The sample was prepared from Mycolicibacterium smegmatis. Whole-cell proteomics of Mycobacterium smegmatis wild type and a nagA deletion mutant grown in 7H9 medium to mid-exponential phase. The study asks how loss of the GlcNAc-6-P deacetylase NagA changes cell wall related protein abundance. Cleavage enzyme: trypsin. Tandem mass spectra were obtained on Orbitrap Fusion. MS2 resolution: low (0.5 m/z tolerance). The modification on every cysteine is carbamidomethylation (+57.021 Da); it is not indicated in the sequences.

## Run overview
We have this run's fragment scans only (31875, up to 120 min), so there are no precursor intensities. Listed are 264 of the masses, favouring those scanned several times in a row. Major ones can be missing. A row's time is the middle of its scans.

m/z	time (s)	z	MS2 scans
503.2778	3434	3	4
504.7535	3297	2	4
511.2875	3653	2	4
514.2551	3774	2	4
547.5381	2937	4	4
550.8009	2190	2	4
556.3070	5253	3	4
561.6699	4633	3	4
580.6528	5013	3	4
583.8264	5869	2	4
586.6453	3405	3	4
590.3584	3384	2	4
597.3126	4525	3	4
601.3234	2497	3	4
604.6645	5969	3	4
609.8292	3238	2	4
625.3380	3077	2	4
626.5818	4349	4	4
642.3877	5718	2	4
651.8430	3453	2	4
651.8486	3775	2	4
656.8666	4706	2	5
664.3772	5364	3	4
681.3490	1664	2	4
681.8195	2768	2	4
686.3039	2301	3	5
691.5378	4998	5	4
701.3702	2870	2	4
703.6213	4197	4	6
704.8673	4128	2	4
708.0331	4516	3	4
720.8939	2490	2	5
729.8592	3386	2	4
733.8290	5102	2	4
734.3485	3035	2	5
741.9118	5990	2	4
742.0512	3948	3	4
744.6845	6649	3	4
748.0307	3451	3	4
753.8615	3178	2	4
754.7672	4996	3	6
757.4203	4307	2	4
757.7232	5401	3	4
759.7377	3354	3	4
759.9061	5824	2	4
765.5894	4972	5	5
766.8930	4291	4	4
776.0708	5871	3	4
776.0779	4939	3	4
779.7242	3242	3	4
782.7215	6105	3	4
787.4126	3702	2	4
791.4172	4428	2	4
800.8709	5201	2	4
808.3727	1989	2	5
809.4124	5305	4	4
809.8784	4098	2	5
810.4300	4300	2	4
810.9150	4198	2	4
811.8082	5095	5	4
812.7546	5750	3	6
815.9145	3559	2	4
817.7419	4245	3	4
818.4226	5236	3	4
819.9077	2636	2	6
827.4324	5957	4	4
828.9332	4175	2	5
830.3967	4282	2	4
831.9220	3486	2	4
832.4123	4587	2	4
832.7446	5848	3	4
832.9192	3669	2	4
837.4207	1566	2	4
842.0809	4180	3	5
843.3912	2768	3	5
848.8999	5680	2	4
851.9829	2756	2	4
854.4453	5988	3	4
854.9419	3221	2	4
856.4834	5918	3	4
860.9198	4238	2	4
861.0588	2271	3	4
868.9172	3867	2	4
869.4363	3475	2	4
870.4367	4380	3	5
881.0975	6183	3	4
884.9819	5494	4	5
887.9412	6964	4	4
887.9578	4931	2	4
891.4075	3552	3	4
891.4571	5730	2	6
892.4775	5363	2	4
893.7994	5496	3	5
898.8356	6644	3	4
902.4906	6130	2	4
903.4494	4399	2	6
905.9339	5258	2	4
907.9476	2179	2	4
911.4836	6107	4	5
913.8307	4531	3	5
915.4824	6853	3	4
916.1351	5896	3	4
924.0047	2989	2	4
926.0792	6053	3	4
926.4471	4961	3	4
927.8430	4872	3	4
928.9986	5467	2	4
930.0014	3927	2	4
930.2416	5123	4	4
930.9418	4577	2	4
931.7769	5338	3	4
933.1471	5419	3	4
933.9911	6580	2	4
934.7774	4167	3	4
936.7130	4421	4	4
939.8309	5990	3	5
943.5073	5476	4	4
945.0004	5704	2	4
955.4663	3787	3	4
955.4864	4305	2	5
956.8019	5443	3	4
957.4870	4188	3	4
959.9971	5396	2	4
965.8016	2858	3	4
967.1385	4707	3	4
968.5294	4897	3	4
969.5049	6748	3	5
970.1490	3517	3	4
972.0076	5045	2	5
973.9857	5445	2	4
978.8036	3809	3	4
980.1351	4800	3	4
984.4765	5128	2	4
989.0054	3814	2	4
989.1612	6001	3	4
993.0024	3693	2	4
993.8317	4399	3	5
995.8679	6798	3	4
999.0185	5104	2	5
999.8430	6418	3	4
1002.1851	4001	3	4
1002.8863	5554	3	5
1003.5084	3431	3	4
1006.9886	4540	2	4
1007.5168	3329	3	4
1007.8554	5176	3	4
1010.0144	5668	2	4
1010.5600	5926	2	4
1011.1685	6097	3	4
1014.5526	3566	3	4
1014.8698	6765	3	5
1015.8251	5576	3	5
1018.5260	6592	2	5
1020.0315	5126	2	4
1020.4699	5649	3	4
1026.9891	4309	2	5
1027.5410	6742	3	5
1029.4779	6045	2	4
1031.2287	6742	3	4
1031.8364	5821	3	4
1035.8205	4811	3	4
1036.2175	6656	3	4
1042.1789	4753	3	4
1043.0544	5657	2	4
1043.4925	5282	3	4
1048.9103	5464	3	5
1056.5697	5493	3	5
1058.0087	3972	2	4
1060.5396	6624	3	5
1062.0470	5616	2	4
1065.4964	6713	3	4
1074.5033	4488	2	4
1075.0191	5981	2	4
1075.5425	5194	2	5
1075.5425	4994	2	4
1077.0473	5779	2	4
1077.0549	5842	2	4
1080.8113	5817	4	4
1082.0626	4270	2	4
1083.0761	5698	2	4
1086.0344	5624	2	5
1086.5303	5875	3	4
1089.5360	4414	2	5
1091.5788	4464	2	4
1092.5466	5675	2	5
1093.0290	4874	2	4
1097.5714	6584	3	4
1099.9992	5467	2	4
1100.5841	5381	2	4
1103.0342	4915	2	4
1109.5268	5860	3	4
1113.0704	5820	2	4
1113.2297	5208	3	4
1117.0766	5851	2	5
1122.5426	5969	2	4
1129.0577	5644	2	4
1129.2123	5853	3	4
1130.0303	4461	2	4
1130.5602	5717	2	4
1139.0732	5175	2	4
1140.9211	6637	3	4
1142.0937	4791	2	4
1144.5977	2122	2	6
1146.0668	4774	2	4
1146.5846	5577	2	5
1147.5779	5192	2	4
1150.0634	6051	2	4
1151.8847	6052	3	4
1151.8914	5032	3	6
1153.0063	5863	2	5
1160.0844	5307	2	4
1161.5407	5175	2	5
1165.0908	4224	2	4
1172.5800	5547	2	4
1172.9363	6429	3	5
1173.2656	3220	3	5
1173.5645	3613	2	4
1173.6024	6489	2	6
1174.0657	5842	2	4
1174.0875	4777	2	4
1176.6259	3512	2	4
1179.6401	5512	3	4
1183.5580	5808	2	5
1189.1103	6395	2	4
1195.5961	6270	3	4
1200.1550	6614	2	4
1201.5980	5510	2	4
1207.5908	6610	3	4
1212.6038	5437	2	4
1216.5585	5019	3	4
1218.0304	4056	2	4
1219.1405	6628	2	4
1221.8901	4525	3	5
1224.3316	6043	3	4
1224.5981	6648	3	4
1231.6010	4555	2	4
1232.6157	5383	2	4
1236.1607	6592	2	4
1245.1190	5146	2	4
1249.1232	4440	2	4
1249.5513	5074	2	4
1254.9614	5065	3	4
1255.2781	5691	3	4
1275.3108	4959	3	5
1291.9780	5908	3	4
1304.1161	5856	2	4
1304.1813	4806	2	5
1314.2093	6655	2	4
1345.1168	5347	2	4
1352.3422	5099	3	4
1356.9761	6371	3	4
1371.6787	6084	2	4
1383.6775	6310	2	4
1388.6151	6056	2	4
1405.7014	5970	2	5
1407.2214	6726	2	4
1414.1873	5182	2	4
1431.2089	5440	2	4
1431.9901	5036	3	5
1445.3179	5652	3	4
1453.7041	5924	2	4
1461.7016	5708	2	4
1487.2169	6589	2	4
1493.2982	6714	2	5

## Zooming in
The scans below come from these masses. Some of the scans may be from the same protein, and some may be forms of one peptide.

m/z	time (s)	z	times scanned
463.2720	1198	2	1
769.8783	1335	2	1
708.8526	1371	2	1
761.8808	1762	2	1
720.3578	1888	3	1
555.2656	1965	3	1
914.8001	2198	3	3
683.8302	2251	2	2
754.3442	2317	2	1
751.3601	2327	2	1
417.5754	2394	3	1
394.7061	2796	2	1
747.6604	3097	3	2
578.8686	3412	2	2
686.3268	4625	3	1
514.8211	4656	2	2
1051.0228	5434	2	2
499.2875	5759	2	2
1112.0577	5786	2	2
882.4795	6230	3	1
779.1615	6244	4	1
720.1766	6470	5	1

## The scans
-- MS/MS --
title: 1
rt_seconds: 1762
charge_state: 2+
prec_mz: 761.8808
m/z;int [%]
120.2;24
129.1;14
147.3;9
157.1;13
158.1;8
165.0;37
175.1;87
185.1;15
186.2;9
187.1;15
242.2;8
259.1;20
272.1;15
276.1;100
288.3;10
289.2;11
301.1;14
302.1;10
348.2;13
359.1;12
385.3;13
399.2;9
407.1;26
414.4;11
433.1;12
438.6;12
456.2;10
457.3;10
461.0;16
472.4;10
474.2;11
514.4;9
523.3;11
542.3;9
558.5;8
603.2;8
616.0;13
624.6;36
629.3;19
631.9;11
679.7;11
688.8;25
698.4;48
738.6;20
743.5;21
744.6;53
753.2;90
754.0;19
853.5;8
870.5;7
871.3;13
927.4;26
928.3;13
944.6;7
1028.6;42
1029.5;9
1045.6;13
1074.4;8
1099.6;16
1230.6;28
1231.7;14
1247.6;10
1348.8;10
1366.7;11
Fragment assignments: 175.1 (y1), 944.6 (y8), 1045.6 (y9), 523.3 (y9²⁺), 1247.6 (y11), 624.6 (y11²⁺), 276.1 (b2), 407.1 (b3), 1348.8 (b12), 157.1 (y1-H2O), 542.3 (y4-NH3), 629.3 (y5-NH3), 870.5 (y7-NH3), 927.4 (y8-NH3), 1028.6 (y9-NH3), 1099.6 (y10-NH3), 1230.6 (y11-NH3), 259.1 (b2-NH3), 753.2 (prec-H2O²⁺), 928.3 (y8-NH3 M+1), 1029.5 (y9-NH3 M+1), 1231.7 (y11-NH3 M+1)
Candidate: FQMATGQLSNNRR
Estimated confidence: 99%
Source protein: Large ribosomal subunit protein uL29 (rpmC, A0QSD9)

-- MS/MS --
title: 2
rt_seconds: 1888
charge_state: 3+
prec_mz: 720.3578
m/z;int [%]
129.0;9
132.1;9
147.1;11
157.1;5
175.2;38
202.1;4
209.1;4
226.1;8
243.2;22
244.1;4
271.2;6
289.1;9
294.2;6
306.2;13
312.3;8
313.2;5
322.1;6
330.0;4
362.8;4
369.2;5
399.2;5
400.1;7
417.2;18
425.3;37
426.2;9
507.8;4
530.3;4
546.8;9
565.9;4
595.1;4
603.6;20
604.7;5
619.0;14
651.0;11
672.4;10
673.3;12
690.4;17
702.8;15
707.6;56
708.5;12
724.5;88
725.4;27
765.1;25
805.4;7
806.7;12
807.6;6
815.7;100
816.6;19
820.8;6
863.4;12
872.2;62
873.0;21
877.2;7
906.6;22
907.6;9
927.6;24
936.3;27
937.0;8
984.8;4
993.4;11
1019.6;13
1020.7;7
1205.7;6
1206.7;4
Fragment assignments: 175.2 (y1), 312.3 (y2), 425.3 (y3), 724.5 (y6), 362.8 (y6²⁺), 546.8 (y9²⁺), 1205.7 (y10), 707.6 (y12²⁺), 765.1 (y13²⁺), 815.7 (y14²⁺), 872.2 (y15²⁺), 289.1 (b3), 417.2 (b4), 530.3 (b5), 294.2 (y2-H2O), 399.2 (b4-H2O), 400.1 (b4-NH3), 147.1 (a2), 603.6 (y10²⁺ or b11-H2O²⁺), 936.3 (y8 or y16²⁺), 993.4 (y17²⁺ or b18²⁺), 426.2 (y3 M+1), 725.4 (y6 M+1)
Candidate: SSNQLTDAHLRPDPSDIHR
Estimated confidence: 99%
Source protein: 1,4-alpha-glucan branching enzyme GlgB (glgB, A0R1Y4)

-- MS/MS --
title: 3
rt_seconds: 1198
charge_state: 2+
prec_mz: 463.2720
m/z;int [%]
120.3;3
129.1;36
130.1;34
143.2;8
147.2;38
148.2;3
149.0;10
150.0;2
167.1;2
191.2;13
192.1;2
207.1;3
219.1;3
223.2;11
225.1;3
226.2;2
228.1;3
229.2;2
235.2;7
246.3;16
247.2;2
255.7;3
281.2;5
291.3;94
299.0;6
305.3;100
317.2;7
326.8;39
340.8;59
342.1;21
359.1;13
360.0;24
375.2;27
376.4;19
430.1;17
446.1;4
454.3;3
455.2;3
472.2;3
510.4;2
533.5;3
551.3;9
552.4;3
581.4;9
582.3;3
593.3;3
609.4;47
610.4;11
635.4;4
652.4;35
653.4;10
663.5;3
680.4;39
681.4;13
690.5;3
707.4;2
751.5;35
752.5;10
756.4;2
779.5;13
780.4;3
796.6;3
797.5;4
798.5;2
Fragment assignments: 147.2 (y1), 246.3 (y2), 317.2 (y3), 551.3 (y5), 707.4 (y6), 219.1 (b2), 375.2 (b3), 472.2 (b4), 609.4 (b5), 305.3 (b5²⁺), 680.4 (b6), 340.8 (b6²⁺), 779.5 (b7), 129.1 (y1-H2O), 690.5 (y6-NH3), 191.2 (a2), 581.4 (a5), 552.4 (y5 M+1), 610.4 (b5 M+1), 681.4 (b6 M+1), 780.4 (b7 M+1)
Candidate: AFRPHAVK
Estimated confidence: 99%
Source protein: 1,4-alpha-glucan branching enzyme GlgB (glgB, A0R1Y4)

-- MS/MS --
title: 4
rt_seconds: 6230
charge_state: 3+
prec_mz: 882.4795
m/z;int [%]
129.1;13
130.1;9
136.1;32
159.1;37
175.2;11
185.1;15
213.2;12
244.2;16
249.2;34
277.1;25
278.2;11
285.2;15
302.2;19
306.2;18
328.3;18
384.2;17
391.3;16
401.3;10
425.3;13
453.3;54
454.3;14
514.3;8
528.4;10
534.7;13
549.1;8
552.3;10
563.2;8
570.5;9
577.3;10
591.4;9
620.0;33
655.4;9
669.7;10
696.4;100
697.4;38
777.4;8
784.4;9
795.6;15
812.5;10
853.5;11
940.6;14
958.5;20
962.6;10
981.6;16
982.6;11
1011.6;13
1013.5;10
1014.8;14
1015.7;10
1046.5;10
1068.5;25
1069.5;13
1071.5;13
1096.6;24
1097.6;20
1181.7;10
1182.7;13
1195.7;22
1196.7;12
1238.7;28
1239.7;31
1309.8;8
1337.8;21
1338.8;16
Fragment assignments: 244.2 (y2), 391.3 (y3), 528.4 (y4), 696.4 (y6), 795.6 (y7), 981.6 (y8), 1096.6 (y9), 1195.7 (y10), 853.5 (y16²⁺), 277.1 (b2), 812.5 (b7), 940.6 (b8), 1011.6 (b9), 1068.5 (b10), 534.7 (b10²⁺), 1181.7 (b11), 591.4 (b11²⁺), 1238.7 (b12), 620.0 (b12²⁺), 1337.8 (b13), 669.7 (b13²⁺), 129.1 (y1-H2O), 249.2 (a2), 136.1 (Imm-Y), 159.1 (Imm-W), 697.4 (y6 M+1), 982.6 (y8 M+1), 1069.5 (b10 M+1), 1097.6 (y9 M+1), 1196.7 (y10 M+1), 1338.8 (b13 M+1)
Candidate: YLVDALHQAGIGVIVDWVPAHFPK
Estimated confidence: 99%
Source protein: 1,4-alpha-glucan branching enzyme GlgB (glgB, A0R1Y4)

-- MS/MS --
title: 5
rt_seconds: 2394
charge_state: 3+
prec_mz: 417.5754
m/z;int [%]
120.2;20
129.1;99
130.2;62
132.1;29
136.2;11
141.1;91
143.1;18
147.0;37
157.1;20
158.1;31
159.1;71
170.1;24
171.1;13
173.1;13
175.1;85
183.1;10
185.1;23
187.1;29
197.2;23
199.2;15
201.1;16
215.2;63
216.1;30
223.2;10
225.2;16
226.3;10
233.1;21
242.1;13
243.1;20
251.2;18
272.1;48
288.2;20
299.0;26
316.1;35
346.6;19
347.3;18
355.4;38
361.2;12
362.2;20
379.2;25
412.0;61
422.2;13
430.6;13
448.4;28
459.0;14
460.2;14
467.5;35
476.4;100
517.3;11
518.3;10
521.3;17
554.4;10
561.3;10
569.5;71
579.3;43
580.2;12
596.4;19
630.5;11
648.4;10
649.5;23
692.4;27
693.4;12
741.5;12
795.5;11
Fragment assignments: 175.1 (y1), 596.4 (y5), 299.0 (y5²⁺), 355.4 (y6²⁺), 476.4 (y8²⁺), 569.5 (y9²⁺), 521.3 (y4-H2O), 272.1 (a2), 159.1 (Imm-W)
Candidate: LWEILGAHRR
Estimated confidence: 99%
Source protein: 1,4-alpha-glucan branching enzyme GlgB (glgB, A0R1Y4)

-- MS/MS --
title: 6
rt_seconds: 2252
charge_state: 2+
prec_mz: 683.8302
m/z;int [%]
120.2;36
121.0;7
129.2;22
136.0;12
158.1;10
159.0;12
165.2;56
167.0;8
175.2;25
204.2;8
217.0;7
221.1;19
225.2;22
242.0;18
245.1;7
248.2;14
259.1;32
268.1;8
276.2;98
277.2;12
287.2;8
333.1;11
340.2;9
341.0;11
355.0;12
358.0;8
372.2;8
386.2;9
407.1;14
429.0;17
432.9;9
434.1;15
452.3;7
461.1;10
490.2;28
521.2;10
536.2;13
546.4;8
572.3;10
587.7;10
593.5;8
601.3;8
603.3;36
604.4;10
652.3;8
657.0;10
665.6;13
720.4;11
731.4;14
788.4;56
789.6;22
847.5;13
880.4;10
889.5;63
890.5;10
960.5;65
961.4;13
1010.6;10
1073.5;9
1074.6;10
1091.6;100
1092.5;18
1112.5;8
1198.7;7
Compared with scan 1, this peptide measures about 156.10 Da lighter. The peaks in common include scan 1's b2, b3 and y1. Shifted by that mass, divided by the ion's charge: that scan's y8 to 788.4 (y7 here), y9 to 889.5 (y8 here), y11 to 1091.6 (y10 here), y11²⁺ to 546.4 (y10²⁺ here).
Fragment assignments: 175.2 (y1), 490.2 (y4), 603.3 (y5), 731.4 (y6), 788.4 (y7), 889.5 (y8), 960.5 (y9), 1091.6 (y10), 546.4 (y10²⁺), 276.2 (b2), 407.1 (b3), 158.1 (y1-NH3), 386.2 (y3-NH3), 259.1 (b2-NH3), 461.1 (b4-NH3), 248.2 (a2), 604.4 (y5 M+1), 789.6 (y7 M+1), 890.5 (y8 M+1), 961.4 (y9 M+1), 1092.5 (y10 M+1)
Candidate: FQMATGQLSNNR
Estimated confidence: 99%
Source protein: Large ribosomal subunit protein uL29 (rpmC, A0QSD9)

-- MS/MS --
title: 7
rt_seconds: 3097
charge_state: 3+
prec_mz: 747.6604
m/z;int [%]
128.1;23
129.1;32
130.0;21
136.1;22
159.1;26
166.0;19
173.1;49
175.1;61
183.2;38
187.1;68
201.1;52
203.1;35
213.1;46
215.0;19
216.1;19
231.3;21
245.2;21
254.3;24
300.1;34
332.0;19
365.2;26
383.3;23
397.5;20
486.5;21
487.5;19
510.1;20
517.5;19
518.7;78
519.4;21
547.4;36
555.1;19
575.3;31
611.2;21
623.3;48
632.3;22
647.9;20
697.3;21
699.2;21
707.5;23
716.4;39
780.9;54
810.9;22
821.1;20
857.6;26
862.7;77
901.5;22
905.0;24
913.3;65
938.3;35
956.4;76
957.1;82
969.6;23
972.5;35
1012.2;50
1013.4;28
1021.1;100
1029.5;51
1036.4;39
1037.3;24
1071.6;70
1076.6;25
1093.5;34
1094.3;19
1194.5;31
Fragment assignments: 175.1 (y1), 555.1 (y8²⁺), 623.3 (y9²⁺), 716.4 (y10²⁺), 780.9 (y11²⁺), 862.7 (y12²⁺), 575.3 (y12³⁺), 913.3 (y13²⁺), 1021.1 (y15²⁺), 1071.6 (y16²⁺), 201.1 (b2), 707.5 (y10-H2O²⁺), 173.1 (a2), 166.0 (y2²⁺ or b3²⁺), 956.4 (y14²⁺ or b15²⁺), 136.1 (Imm-Y), 159.1 (Imm-W)
Candidate: VTESTYEWHDEDWMTRR
Estimated confidence: 99%
Source protein: 1,4-alpha-glucan branching enzyme GlgB (glgB, A0R1Y4)

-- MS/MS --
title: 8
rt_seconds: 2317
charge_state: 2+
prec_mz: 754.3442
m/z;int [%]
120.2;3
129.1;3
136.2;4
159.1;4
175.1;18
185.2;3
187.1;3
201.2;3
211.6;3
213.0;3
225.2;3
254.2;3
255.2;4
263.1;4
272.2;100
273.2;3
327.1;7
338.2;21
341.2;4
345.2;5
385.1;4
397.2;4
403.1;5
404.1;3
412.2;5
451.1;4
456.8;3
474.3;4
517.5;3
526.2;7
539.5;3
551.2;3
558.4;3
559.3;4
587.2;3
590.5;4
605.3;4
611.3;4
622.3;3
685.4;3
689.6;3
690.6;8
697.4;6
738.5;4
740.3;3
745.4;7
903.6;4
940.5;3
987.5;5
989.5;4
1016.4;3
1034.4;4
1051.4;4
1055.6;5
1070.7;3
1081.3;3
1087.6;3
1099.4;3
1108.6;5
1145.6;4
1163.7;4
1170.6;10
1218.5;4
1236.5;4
Fragment assignments: 175.1 (y1), 272.2 (y2), 611.3 (y5), 1087.6 (y9), 263.1 (b2), 605.3 (b6), 1034.4 (b9), 1236.5 (b11), 254.2 (y2-H2O), 255.2 (y2-NH3), 1170.6 (y10-H2O), 403.1 (b4-H2O), 587.2 (b6-H2O), 1218.5 (b11-H2O), 136.2 (Imm-Y)
Candidate: FDGTALYEHSDPR
Estimated confidence: 99%
Source protein: 1,4-alpha-glucan branching enzyme GlgB (glgB, A0R1Y4)

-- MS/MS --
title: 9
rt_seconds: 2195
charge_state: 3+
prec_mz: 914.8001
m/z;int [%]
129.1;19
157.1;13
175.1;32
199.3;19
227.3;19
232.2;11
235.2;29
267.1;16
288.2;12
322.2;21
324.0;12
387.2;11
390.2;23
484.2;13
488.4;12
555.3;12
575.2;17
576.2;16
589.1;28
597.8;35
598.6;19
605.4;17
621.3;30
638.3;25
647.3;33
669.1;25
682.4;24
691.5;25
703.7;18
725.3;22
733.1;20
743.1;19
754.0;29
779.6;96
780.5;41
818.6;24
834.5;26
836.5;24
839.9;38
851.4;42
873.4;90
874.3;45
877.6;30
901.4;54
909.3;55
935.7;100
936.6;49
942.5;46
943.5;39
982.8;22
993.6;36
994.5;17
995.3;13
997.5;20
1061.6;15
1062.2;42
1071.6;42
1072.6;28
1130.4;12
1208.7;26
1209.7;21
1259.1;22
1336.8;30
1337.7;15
Fragment assignments: 175.1 (y1), 288.2 (y2), 387.2 (y3), 488.4 (y4), 682.4 (y6), 779.6 (y7), 390.2 (y7²⁺), 942.5 (y8), 1071.6 (y9), 1208.7 (y10), 1336.8 (y12), 669.1 (y12²⁺), 725.3 (y13²⁺), 818.6 (y15²⁺), 935.7 (y17²⁺), 1061.6 (y19²⁺), 1130.4 (y20²⁺), 754.0 (y20³⁺), 1259.1 (y23²⁺), 621.3 (b6), 873.4 (b8), 597.8 (b11²⁺), 647.3 (b12²⁺), 836.5 (b16²⁺), 901.4 (b17²⁺), 982.8 (b18²⁺), 157.1 (y1-H2O), 638.3 (b12-H2O²⁺), 199.3 (a2), 484.2 (b5 or y13³⁺), 780.5 (y7 M+1), 874.3 (b8 M+1), 1072.6 (y9 M+1), 1209.7 (y10 M+1), 1337.7 (y12 M+1)
Candidate: LLAGEHHDPHSVLGAHEYPGHTVIR
Estimated confidence: 99%
Source protein: 1,4-alpha-glucan branching enzyme GlgB (glgB, A0R1Y4)

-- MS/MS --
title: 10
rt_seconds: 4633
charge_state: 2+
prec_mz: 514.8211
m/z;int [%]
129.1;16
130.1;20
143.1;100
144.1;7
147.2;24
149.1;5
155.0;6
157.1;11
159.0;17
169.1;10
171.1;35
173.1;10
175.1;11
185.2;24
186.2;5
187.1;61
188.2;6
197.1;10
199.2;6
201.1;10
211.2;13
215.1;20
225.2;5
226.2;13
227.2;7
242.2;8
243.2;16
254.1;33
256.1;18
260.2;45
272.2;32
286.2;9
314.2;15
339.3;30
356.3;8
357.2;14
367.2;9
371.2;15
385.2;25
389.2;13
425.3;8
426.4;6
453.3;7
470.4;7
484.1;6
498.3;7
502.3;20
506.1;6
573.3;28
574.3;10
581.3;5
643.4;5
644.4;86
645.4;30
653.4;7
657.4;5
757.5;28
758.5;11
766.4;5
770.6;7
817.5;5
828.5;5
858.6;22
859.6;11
Fragment assignments: 147.2 (y1), 260.2 (y2), 389.2 (y3), 502.3 (y4), 573.3 (y5), 644.4 (y6), 757.5 (y7), 858.6 (y8), 171.1 (b2), 272.2 (b3), 385.2 (b4), 129.1 (y1-H2O), 130.1 (y1-NH3), 242.2 (y2-H2O), 243.2 (y2-NH3), 371.2 (y3-H2O), 254.1 (b3-H2O), 367.2 (b4-H2O), 143.1 (a2), 357.2 (a4), 574.3 (y5 M+1), 645.4 (y6 M+1), 758.5 (y7 M+1), 859.6 (y8 M+1)
Candidate: GLTLAALELK
Estimated confidence: 99%
Source protein: Nucleoside diphosphate kinase (ndk, O85501)

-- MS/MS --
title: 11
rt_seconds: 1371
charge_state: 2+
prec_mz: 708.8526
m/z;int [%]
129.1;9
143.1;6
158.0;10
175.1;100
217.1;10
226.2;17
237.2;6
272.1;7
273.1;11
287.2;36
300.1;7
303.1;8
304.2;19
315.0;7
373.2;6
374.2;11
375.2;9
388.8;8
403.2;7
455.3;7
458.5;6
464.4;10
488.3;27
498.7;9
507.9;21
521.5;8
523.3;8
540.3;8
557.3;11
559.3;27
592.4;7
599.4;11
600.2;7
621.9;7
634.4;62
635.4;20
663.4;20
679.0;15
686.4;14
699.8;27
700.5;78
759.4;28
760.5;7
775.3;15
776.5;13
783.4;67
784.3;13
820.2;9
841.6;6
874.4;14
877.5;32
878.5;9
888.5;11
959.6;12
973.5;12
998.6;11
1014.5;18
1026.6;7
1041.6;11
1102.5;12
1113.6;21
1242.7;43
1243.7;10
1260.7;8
Fragment assignments: 175.1 (y1), 634.4 (y6), 877.5 (y9), 1014.5 (y10), 507.9 (y10²⁺), 1113.6 (y11), 557.3 (y11²⁺), 304.2 (b2), 403.2 (b3), 540.3 (b4), 783.4 (b7), 464.4 (b9²⁺), 1026.6 (b10), 1242.7 (b12), 621.9 (b12²⁺), 272.1 (y2-H2O), 273.1 (y2-NH3), 373.2 (y3-H2O), 374.2 (y3-NH3), 559.3 (y5-H2O), 287.2 (b2-NH3), 523.3 (b4-NH3), 998.6 (a10), 699.8 (prec-H2O²⁺), 784.3 (b7 M+1), 878.5 (y9 M+1), 1243.7 (b12 M+1)
Candidate: FRVHGADGSVTDR
Estimated confidence: 99%
Source protein: 1,4-alpha-glucan branching enzyme GlgB (glgB, A0R1Y4)

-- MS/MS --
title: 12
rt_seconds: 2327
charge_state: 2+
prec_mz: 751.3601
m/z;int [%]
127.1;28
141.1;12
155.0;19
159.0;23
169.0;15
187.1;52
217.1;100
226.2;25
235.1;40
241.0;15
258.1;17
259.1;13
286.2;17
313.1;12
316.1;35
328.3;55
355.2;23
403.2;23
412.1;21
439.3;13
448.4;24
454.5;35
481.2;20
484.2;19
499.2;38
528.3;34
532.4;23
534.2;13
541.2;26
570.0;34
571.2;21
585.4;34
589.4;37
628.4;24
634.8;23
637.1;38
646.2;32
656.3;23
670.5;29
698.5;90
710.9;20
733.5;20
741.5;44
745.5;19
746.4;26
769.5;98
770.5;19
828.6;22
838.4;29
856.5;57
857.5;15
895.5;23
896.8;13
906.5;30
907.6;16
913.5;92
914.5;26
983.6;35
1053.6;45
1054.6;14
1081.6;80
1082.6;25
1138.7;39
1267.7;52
Fragment assignments: 235.1 (y2), 589.4 (y6), 646.2 (y7), 733.5 (y8), 286.2 (b2), 528.3 (b4), 585.4 (b5), 698.5 (b6), 769.5 (b7), 856.5 (b8), 913.5 (b9), 1081.6 (b11), 1138.7 (b12), 570.0 (b12²⁺), 1267.7 (b13), 217.1 (y2-H2O), 403.2 (y4-H2O), 628.4 (y7-H2O), 838.4 (b8-H2O), 895.5 (b9-H2O), 258.1 (a2), 670.5 (a6), 828.6 (a8), 770.5 (b7 M+1), 857.5 (b8 M+1), 914.5 (b9 M+1), 1082.6 (b11 M+1)
Candidate: ERELGLASGPAGEES
Estimated confidence: 99%
Source protein: Large ribosomal subunit protein uL29 (rpmC, A0QSD9)

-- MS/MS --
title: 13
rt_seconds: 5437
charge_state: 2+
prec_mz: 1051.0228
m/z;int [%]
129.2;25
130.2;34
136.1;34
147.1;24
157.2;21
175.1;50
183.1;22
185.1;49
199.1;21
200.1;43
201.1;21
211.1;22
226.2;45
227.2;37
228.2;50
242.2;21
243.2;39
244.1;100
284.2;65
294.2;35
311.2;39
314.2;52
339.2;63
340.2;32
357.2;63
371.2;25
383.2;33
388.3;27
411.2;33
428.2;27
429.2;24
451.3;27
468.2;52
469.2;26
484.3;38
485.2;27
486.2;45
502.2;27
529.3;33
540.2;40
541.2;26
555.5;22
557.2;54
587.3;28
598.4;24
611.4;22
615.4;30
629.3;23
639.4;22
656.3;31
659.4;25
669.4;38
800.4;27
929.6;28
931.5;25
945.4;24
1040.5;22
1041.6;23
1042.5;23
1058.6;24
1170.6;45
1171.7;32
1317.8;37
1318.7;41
Fragment assignments: 147.1 (y1), 284.2 (y2), 383.2 (y3), 484.3 (y4), 555.5 (y5), 669.4 (y6), 800.4 (y7), 1170.6 (y10), 1317.8 (y11), 659.4 (y11²⁺), 244.1 (b2), 357.2 (b3), 486.2 (b4), 557.2 (b5), 656.3 (b6), 931.5 (b8), 1040.5 (y9-NH3), 226.2 (b2-H2O), 339.2 (b3-H2O), 468.2 (b4-H2O), 540.2 (b5-NH3), 639.4 (b6-NH3), 529.3 (y9²⁺ or a5), 929.6 (y8 or y16²⁺), 1171.7 (y10 M+1)
Candidate: ENLEAVQFLQEMNATVHK
Estimated confidence: 99%
Source protein: 1,4-alpha-glucan branching enzyme GlgB (glgB, A0R1Y4)

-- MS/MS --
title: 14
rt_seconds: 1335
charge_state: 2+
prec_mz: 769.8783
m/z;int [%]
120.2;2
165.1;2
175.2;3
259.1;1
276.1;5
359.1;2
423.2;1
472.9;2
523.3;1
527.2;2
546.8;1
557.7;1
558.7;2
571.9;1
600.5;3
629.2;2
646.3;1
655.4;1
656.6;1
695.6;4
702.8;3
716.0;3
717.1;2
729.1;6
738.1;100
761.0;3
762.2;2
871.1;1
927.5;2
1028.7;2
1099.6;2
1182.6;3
Fragment assignments: 175.2 (y1), 646.3 (y5), 472.9 (y8²⁺), 276.1 (b2), 629.2 (y5-NH3), 1099.6 (y10-NH3), 761.0 (prec-H2O²⁺)
Candidate: FQM(+15.99)ATGQLSNNRR
Estimated confidence: 90%
Source protein: Large ribosomal subunit protein uL29 (rpmC, A0QSD9)

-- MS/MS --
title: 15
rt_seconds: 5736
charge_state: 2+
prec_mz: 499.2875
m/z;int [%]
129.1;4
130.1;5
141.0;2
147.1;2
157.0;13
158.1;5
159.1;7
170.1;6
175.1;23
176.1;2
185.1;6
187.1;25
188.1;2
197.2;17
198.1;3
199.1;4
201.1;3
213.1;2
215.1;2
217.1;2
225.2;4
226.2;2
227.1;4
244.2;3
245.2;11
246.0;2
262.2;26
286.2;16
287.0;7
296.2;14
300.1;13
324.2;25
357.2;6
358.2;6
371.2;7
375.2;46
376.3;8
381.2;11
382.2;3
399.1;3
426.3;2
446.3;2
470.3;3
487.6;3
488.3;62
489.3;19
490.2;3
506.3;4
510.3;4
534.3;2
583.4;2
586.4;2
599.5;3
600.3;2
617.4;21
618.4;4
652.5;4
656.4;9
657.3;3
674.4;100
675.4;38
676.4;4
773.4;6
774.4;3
Fragment assignments: 175.1 (y1), 262.2 (y2), 375.2 (y3), 488.3 (y4), 617.4 (y5), 674.4 (y6), 773.4 (y7), 225.2 (b2), 324.2 (b3), 381.2 (b4), 510.3 (b5), 157.0 (y1-H2O), 244.2 (y2-H2O), 357.2 (y3-H2O), 470.3 (y4-H2O), 300.1 (y5-H2O²⁺), 656.4 (y6-H2O), 197.2 (a2), 296.2 (a3), 245.2 (y2-NH3 or y4²⁺), 376.3 (y3 M+1), 382.2 (b4 M+1), 489.3 (y4 M+1), 618.4 (y5 M+1), 675.4 (y6 M+1), 774.4 (y7 M+1)
Candidate: (-17.03)-QLVGEILSR
Estimated confidence: 99%
Source protein: Nucleoside diphosphate kinase (ndk, O85501)

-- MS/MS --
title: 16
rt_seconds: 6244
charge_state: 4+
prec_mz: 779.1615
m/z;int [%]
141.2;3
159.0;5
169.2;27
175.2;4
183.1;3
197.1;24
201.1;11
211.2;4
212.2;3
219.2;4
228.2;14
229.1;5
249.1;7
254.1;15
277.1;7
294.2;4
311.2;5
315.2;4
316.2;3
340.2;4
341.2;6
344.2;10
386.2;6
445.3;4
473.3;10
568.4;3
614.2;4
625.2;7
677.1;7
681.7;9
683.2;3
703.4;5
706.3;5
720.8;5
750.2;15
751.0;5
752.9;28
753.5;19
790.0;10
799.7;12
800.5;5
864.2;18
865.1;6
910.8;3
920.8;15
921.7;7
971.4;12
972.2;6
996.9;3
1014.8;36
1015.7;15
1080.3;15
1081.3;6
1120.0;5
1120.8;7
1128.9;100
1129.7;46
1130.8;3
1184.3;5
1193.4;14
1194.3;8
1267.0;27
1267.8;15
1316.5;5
Fragment assignments: 175.2 (y1), 706.3 (y6), 568.4 (y9²⁺), 681.7 (y11²⁺), 864.2 (y14²⁺), 920.8 (y15²⁺), 971.4 (y16²⁺), 1014.8 (y17²⁺), 1080.3 (y18²⁺), 1128.9 (y19²⁺), 752.9 (y19³⁺), 1193.4 (y20²⁺), 1267.0 (y21²⁺), 1316.5 (y22²⁺), 386.2 (b4), 141.2 (b2-H2O), 254.1 (b3-H2O), 750.2 (y12²⁺ or b14-H2O²⁺), 799.7 (y13²⁺ or b15-H2O²⁺)
Candidate: ASLNPVFEPMSTLEVHLLSWRPGLTYR
Estimated confidence: 99%
Source protein: 1,4-alpha-glucan branching enzyme GlgB (glgB, A0R1Y4)

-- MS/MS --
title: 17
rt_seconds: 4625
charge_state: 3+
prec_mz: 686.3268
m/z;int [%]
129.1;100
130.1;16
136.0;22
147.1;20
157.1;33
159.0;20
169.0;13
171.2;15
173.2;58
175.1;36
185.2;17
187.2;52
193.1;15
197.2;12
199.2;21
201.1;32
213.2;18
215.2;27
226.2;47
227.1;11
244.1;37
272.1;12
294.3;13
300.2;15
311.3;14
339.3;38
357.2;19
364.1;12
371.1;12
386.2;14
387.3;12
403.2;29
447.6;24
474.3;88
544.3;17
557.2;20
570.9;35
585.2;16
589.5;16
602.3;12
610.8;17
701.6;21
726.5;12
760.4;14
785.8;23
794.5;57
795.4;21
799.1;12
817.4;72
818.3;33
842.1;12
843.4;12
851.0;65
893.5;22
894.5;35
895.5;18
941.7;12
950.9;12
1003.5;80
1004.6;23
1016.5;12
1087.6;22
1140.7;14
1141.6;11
Fragment assignments: 175.1 (y1), 403.2 (y3), 474.3 (y4), 760.4 (y7), 817.4 (y8), 1003.5 (y9), 570.9 (y10²⁺), 701.6 (y12²⁺), 794.5 (y14²⁺), 851.0 (y15²⁺), 950.9 (y17²⁺), 157.1 (b2), 244.1 (b3), 357.2 (b4), 386.2 (y3-NH3), 226.2 (b3-H2O), 129.1 (a2), 159.0 (Imm-W), 818.3 (y8 M+1), 1004.6 (y9 M+1)
Candidate: GVSLIGEFNHWGGNDAPMR
Estimated confidence: 99%
Source protein: 1,4-alpha-glucan branching enzyme GlgB (glgB, A0R1Y4)

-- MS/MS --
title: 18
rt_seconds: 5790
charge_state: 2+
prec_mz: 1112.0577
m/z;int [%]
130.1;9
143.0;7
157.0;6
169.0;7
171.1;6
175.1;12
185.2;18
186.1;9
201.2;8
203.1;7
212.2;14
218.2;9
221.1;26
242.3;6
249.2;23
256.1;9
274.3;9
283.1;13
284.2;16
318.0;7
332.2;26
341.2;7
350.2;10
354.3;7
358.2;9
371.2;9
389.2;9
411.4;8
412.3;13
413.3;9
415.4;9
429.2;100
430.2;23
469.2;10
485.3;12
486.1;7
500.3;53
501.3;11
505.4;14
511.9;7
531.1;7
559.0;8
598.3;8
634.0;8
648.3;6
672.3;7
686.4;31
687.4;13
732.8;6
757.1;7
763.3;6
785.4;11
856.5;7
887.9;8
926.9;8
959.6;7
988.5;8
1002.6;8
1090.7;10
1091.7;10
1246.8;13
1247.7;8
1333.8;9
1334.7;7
Fragment assignments: 218.2 (y2), 429.2 (y4), 500.3 (y5), 686.4 (y6), 785.4 (y7), 856.5 (y8), 1090.7 (y10), 1246.8 (y12), 1333.8 (y13), 249.2 (b2), 350.2 (b3), 130.1 (y1-NH3), 201.2 (y2-NH3), 411.4 (y4-H2O), 412.3 (y4-NH3), 221.1 (a2), 763.3 (a8), 332.2 (y3 or b3-H2O), 430.2 (y4 M+1), 501.3 (y5 M+1), 687.4 (y6 M+1), 1247.7 (y12 M+1), 1334.7 (y13 M+1)
Candidate: TFTTADGPVSGVSFAVWAPNAK
Estimated confidence: 99%
Source protein: 1,4-alpha-glucan branching enzyme GlgB (glgB, A0R1Y4)

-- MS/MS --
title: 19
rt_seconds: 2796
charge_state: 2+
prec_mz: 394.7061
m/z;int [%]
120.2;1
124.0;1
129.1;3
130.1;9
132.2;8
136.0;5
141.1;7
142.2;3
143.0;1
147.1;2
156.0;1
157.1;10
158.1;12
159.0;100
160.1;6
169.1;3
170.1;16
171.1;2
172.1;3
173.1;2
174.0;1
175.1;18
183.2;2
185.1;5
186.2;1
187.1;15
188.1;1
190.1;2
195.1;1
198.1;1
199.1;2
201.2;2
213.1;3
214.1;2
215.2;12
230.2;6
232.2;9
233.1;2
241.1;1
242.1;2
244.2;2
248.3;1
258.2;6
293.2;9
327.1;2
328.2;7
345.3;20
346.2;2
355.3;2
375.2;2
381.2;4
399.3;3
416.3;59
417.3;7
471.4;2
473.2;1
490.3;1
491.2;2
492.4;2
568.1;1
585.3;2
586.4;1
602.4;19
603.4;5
Fragment assignments: 175.1 (y1), 232.2 (y2), 345.3 (y3), 416.3 (y4), 602.4 (y5), 187.1 (b2), 157.1 (y1-H2O), 158.1 (y1-NH3), 215.2 (y2-NH3), 328.2 (y3-NH3), 399.3 (y4-NH3), 585.3 (y5-NH3), 169.1 (b2-H2O), 170.1 (b2-NH3), 417.3 (y4 M+1), 586.4 (y5-NH3 M+1), 603.4 (y5 M+1)
Candidate: DAWALGR
Estimated confidence: 99%
Source protein: 1,4-alpha-glucan branching enzyme GlgB (glgB, A0R1Y4)

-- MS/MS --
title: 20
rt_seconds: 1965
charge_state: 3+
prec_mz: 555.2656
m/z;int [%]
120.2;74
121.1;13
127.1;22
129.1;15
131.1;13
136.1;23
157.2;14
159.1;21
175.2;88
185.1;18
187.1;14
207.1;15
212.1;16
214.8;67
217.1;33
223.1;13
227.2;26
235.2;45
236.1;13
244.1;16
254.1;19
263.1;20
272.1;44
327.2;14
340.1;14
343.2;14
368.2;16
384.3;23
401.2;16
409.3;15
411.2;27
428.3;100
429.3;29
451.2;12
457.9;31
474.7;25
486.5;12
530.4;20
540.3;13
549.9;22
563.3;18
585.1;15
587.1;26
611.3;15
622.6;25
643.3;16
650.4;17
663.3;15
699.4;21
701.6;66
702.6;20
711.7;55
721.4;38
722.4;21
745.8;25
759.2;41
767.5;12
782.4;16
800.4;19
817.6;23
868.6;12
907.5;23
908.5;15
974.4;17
Against scan 8, the neutral mass is about 156.10 Da heavier. Recurring here: that scan's b2 and y1. Shifted by that mass: scan 8's y2 to 428.3 (y3 here), y5 to 767.5 (y6 here).
Fragment assignments: 175.2 (y1), 428.3 (y3), 214.8 (y3²⁺), 272.1 (y4²⁺), 767.5 (y6), 530.4 (y8²⁺), 587.1 (y9²⁺), 622.6 (y10²⁺), 701.6 (y12²⁺), 759.2 (y13²⁺), 263.1 (b2), 411.2 (y3-NH3), 235.2 (a2), 120.2 (Imm-F), 136.1 (Imm-Y), 429.3 (y3 M+1)
Candidate: FDGTALYEHSDPRR
Estimated confidence: 99%
Source protein: 1,4-alpha-glucan branching enzyme GlgB (glgB, A0R1Y4)

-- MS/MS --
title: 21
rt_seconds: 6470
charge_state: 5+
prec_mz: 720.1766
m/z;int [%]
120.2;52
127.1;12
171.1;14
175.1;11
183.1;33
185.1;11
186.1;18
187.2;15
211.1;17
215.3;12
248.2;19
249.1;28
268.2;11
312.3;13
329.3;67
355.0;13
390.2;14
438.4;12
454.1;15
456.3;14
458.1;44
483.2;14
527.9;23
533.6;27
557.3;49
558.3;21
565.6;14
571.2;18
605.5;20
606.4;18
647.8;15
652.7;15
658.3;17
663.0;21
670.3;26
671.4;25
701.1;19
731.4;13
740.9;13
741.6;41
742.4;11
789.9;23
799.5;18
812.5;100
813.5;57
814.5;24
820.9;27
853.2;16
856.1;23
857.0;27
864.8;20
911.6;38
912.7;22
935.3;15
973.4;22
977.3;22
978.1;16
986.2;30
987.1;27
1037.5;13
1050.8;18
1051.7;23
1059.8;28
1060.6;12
Fragment assignments: 175.1 (y1), 329.3 (y3), 458.1 (y4), 557.3 (y5), 670.3 (y6), 741.6 (y7), 812.5 (y8), 911.6 (y9), 215.3 (b3²⁺), 663.0 (b11²⁺), 986.2 (b17²⁺), 1059.8 (b18²⁺), 248.2 (b2-H2O), 249.1 (b2-NH3), 483.2 (b4-NH3), 935.3 (y18²⁺ or b8-NH3), 120.2 (Imm-F), 558.3 (y5 M+1), 813.5 (y8 M+1), 912.7 (y9 M+1)
Candidate: QHYAEHADKPFFGSLLEFITSGPLVAAIVEGPR
Estimated confidence: 90%
Source protein: Nucleoside diphosphate kinase (ndk, O85501)

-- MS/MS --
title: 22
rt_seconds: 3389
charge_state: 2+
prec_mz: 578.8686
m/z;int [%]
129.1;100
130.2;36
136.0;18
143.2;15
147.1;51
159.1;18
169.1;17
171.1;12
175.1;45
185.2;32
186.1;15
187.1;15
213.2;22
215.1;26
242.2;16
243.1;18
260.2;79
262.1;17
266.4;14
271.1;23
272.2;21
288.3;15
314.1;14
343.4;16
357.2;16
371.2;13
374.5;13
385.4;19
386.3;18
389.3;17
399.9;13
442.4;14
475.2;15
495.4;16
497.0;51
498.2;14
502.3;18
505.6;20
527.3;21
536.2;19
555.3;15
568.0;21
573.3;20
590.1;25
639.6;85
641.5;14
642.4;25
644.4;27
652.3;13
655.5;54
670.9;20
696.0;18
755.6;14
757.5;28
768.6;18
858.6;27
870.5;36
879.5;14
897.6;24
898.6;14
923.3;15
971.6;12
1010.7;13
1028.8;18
Against scan 10, the neutral mass is about 128.10 Da heavier. The peaks in common include that scan's y1, y2, y3, y4, y5, y6, y7 and y8.
Fragment assignments: 147.1 (y1), 260.2 (y2), 389.3 (y3), 502.3 (y4), 573.3 (y5), 644.4 (y6), 757.5 (y7), 858.6 (y8), 971.6 (y9), 1028.8 (y10), 186.1 (b2), 655.5 (b7), 768.6 (b8), 897.6 (b9), 1010.7 (b10), 129.1 (y1-H2O), 242.2 (y2-H2O), 371.2 (y3-H2O), 169.1 (b2-NH3), 495.4 (b5-H2O), 879.5 (b9-H2O), 898.6 (b9 M+1)
Candidate: KGLTLAALELK
Estimated confidence: 99%
Source protein: Nucleoside diphosphate kinase (ndk, O85501)

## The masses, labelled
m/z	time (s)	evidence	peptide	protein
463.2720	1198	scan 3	AFRPHAVK	glgB
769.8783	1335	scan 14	FQM(+15.99)ATGQLSNNRR	rpmC
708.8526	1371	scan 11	FRVHGADGSVTDR	glgB
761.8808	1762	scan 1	FQMATGQLSNNRR	rpmC
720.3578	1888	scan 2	SSNQLTDAHLRPDPSDIHR	glgB
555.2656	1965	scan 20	FDGTALYEHSDPRR	glgB
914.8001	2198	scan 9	LLAGEHHDPHSVLGAHEYPGHTVIR	glgB
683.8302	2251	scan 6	FQMATGQLSNNR	rpmC
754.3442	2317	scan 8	FDGTALYEHSDPR	glgB
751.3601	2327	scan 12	ERELGLASGPAGEES	rpmC
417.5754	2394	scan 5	LWEILGAHRR	glgB
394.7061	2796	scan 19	DAWALGR	glgB
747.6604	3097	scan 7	VTESTYEWHDEDWMTRR	glgB
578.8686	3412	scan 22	KGLTLAALELK	ndk
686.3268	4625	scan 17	GVSLIGEFNHWGGNDAPMR	glgB
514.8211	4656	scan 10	GLTLAALELK	ndk
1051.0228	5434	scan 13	ENLEAVQFLQEMNATVHK	glgB
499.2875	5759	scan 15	(-17.03)-QLVGEILSR	ndk
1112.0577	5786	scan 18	TFTTADGPVSGVSFAVWAPNAK	glgB
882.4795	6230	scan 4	YLVDALHQAGIGVIVDWVPAHFPK	glgB
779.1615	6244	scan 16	ASLNPVFEPMSTLEVHLLSWRPGLTYR	glgB
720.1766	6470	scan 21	QHYAEHADKPFFGSLLEFITSGPLVAAIVEGPR	ndk

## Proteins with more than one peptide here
- Scans 1, 6, 12 and 14: 3 peptides of Large ribosomal subunit protein uL29 (rpmC, A0QSD9). These scans cover residues 34-46 and 63-77 of its 77 residues.
- Scans 2, 3, 4, 5, 7, 8, 9, 11, 13, 16, 17, 18, 19 and 20: 14 peptides of 1,4-alpha-glucan branching enzyme GlgB (glgB, A0R1Y4). These scans cover residues 4-55, 131-181, 204-216, 234-277, 331-375 and 442-459 of its 736 residues.
- Scans 10, 15, 21 and 22: 4 peptides of Nucleoside diphosphate kinase (ndk, O85501). These scans cover residues 17-25, 29-39 and 48-80 of its 139 residues.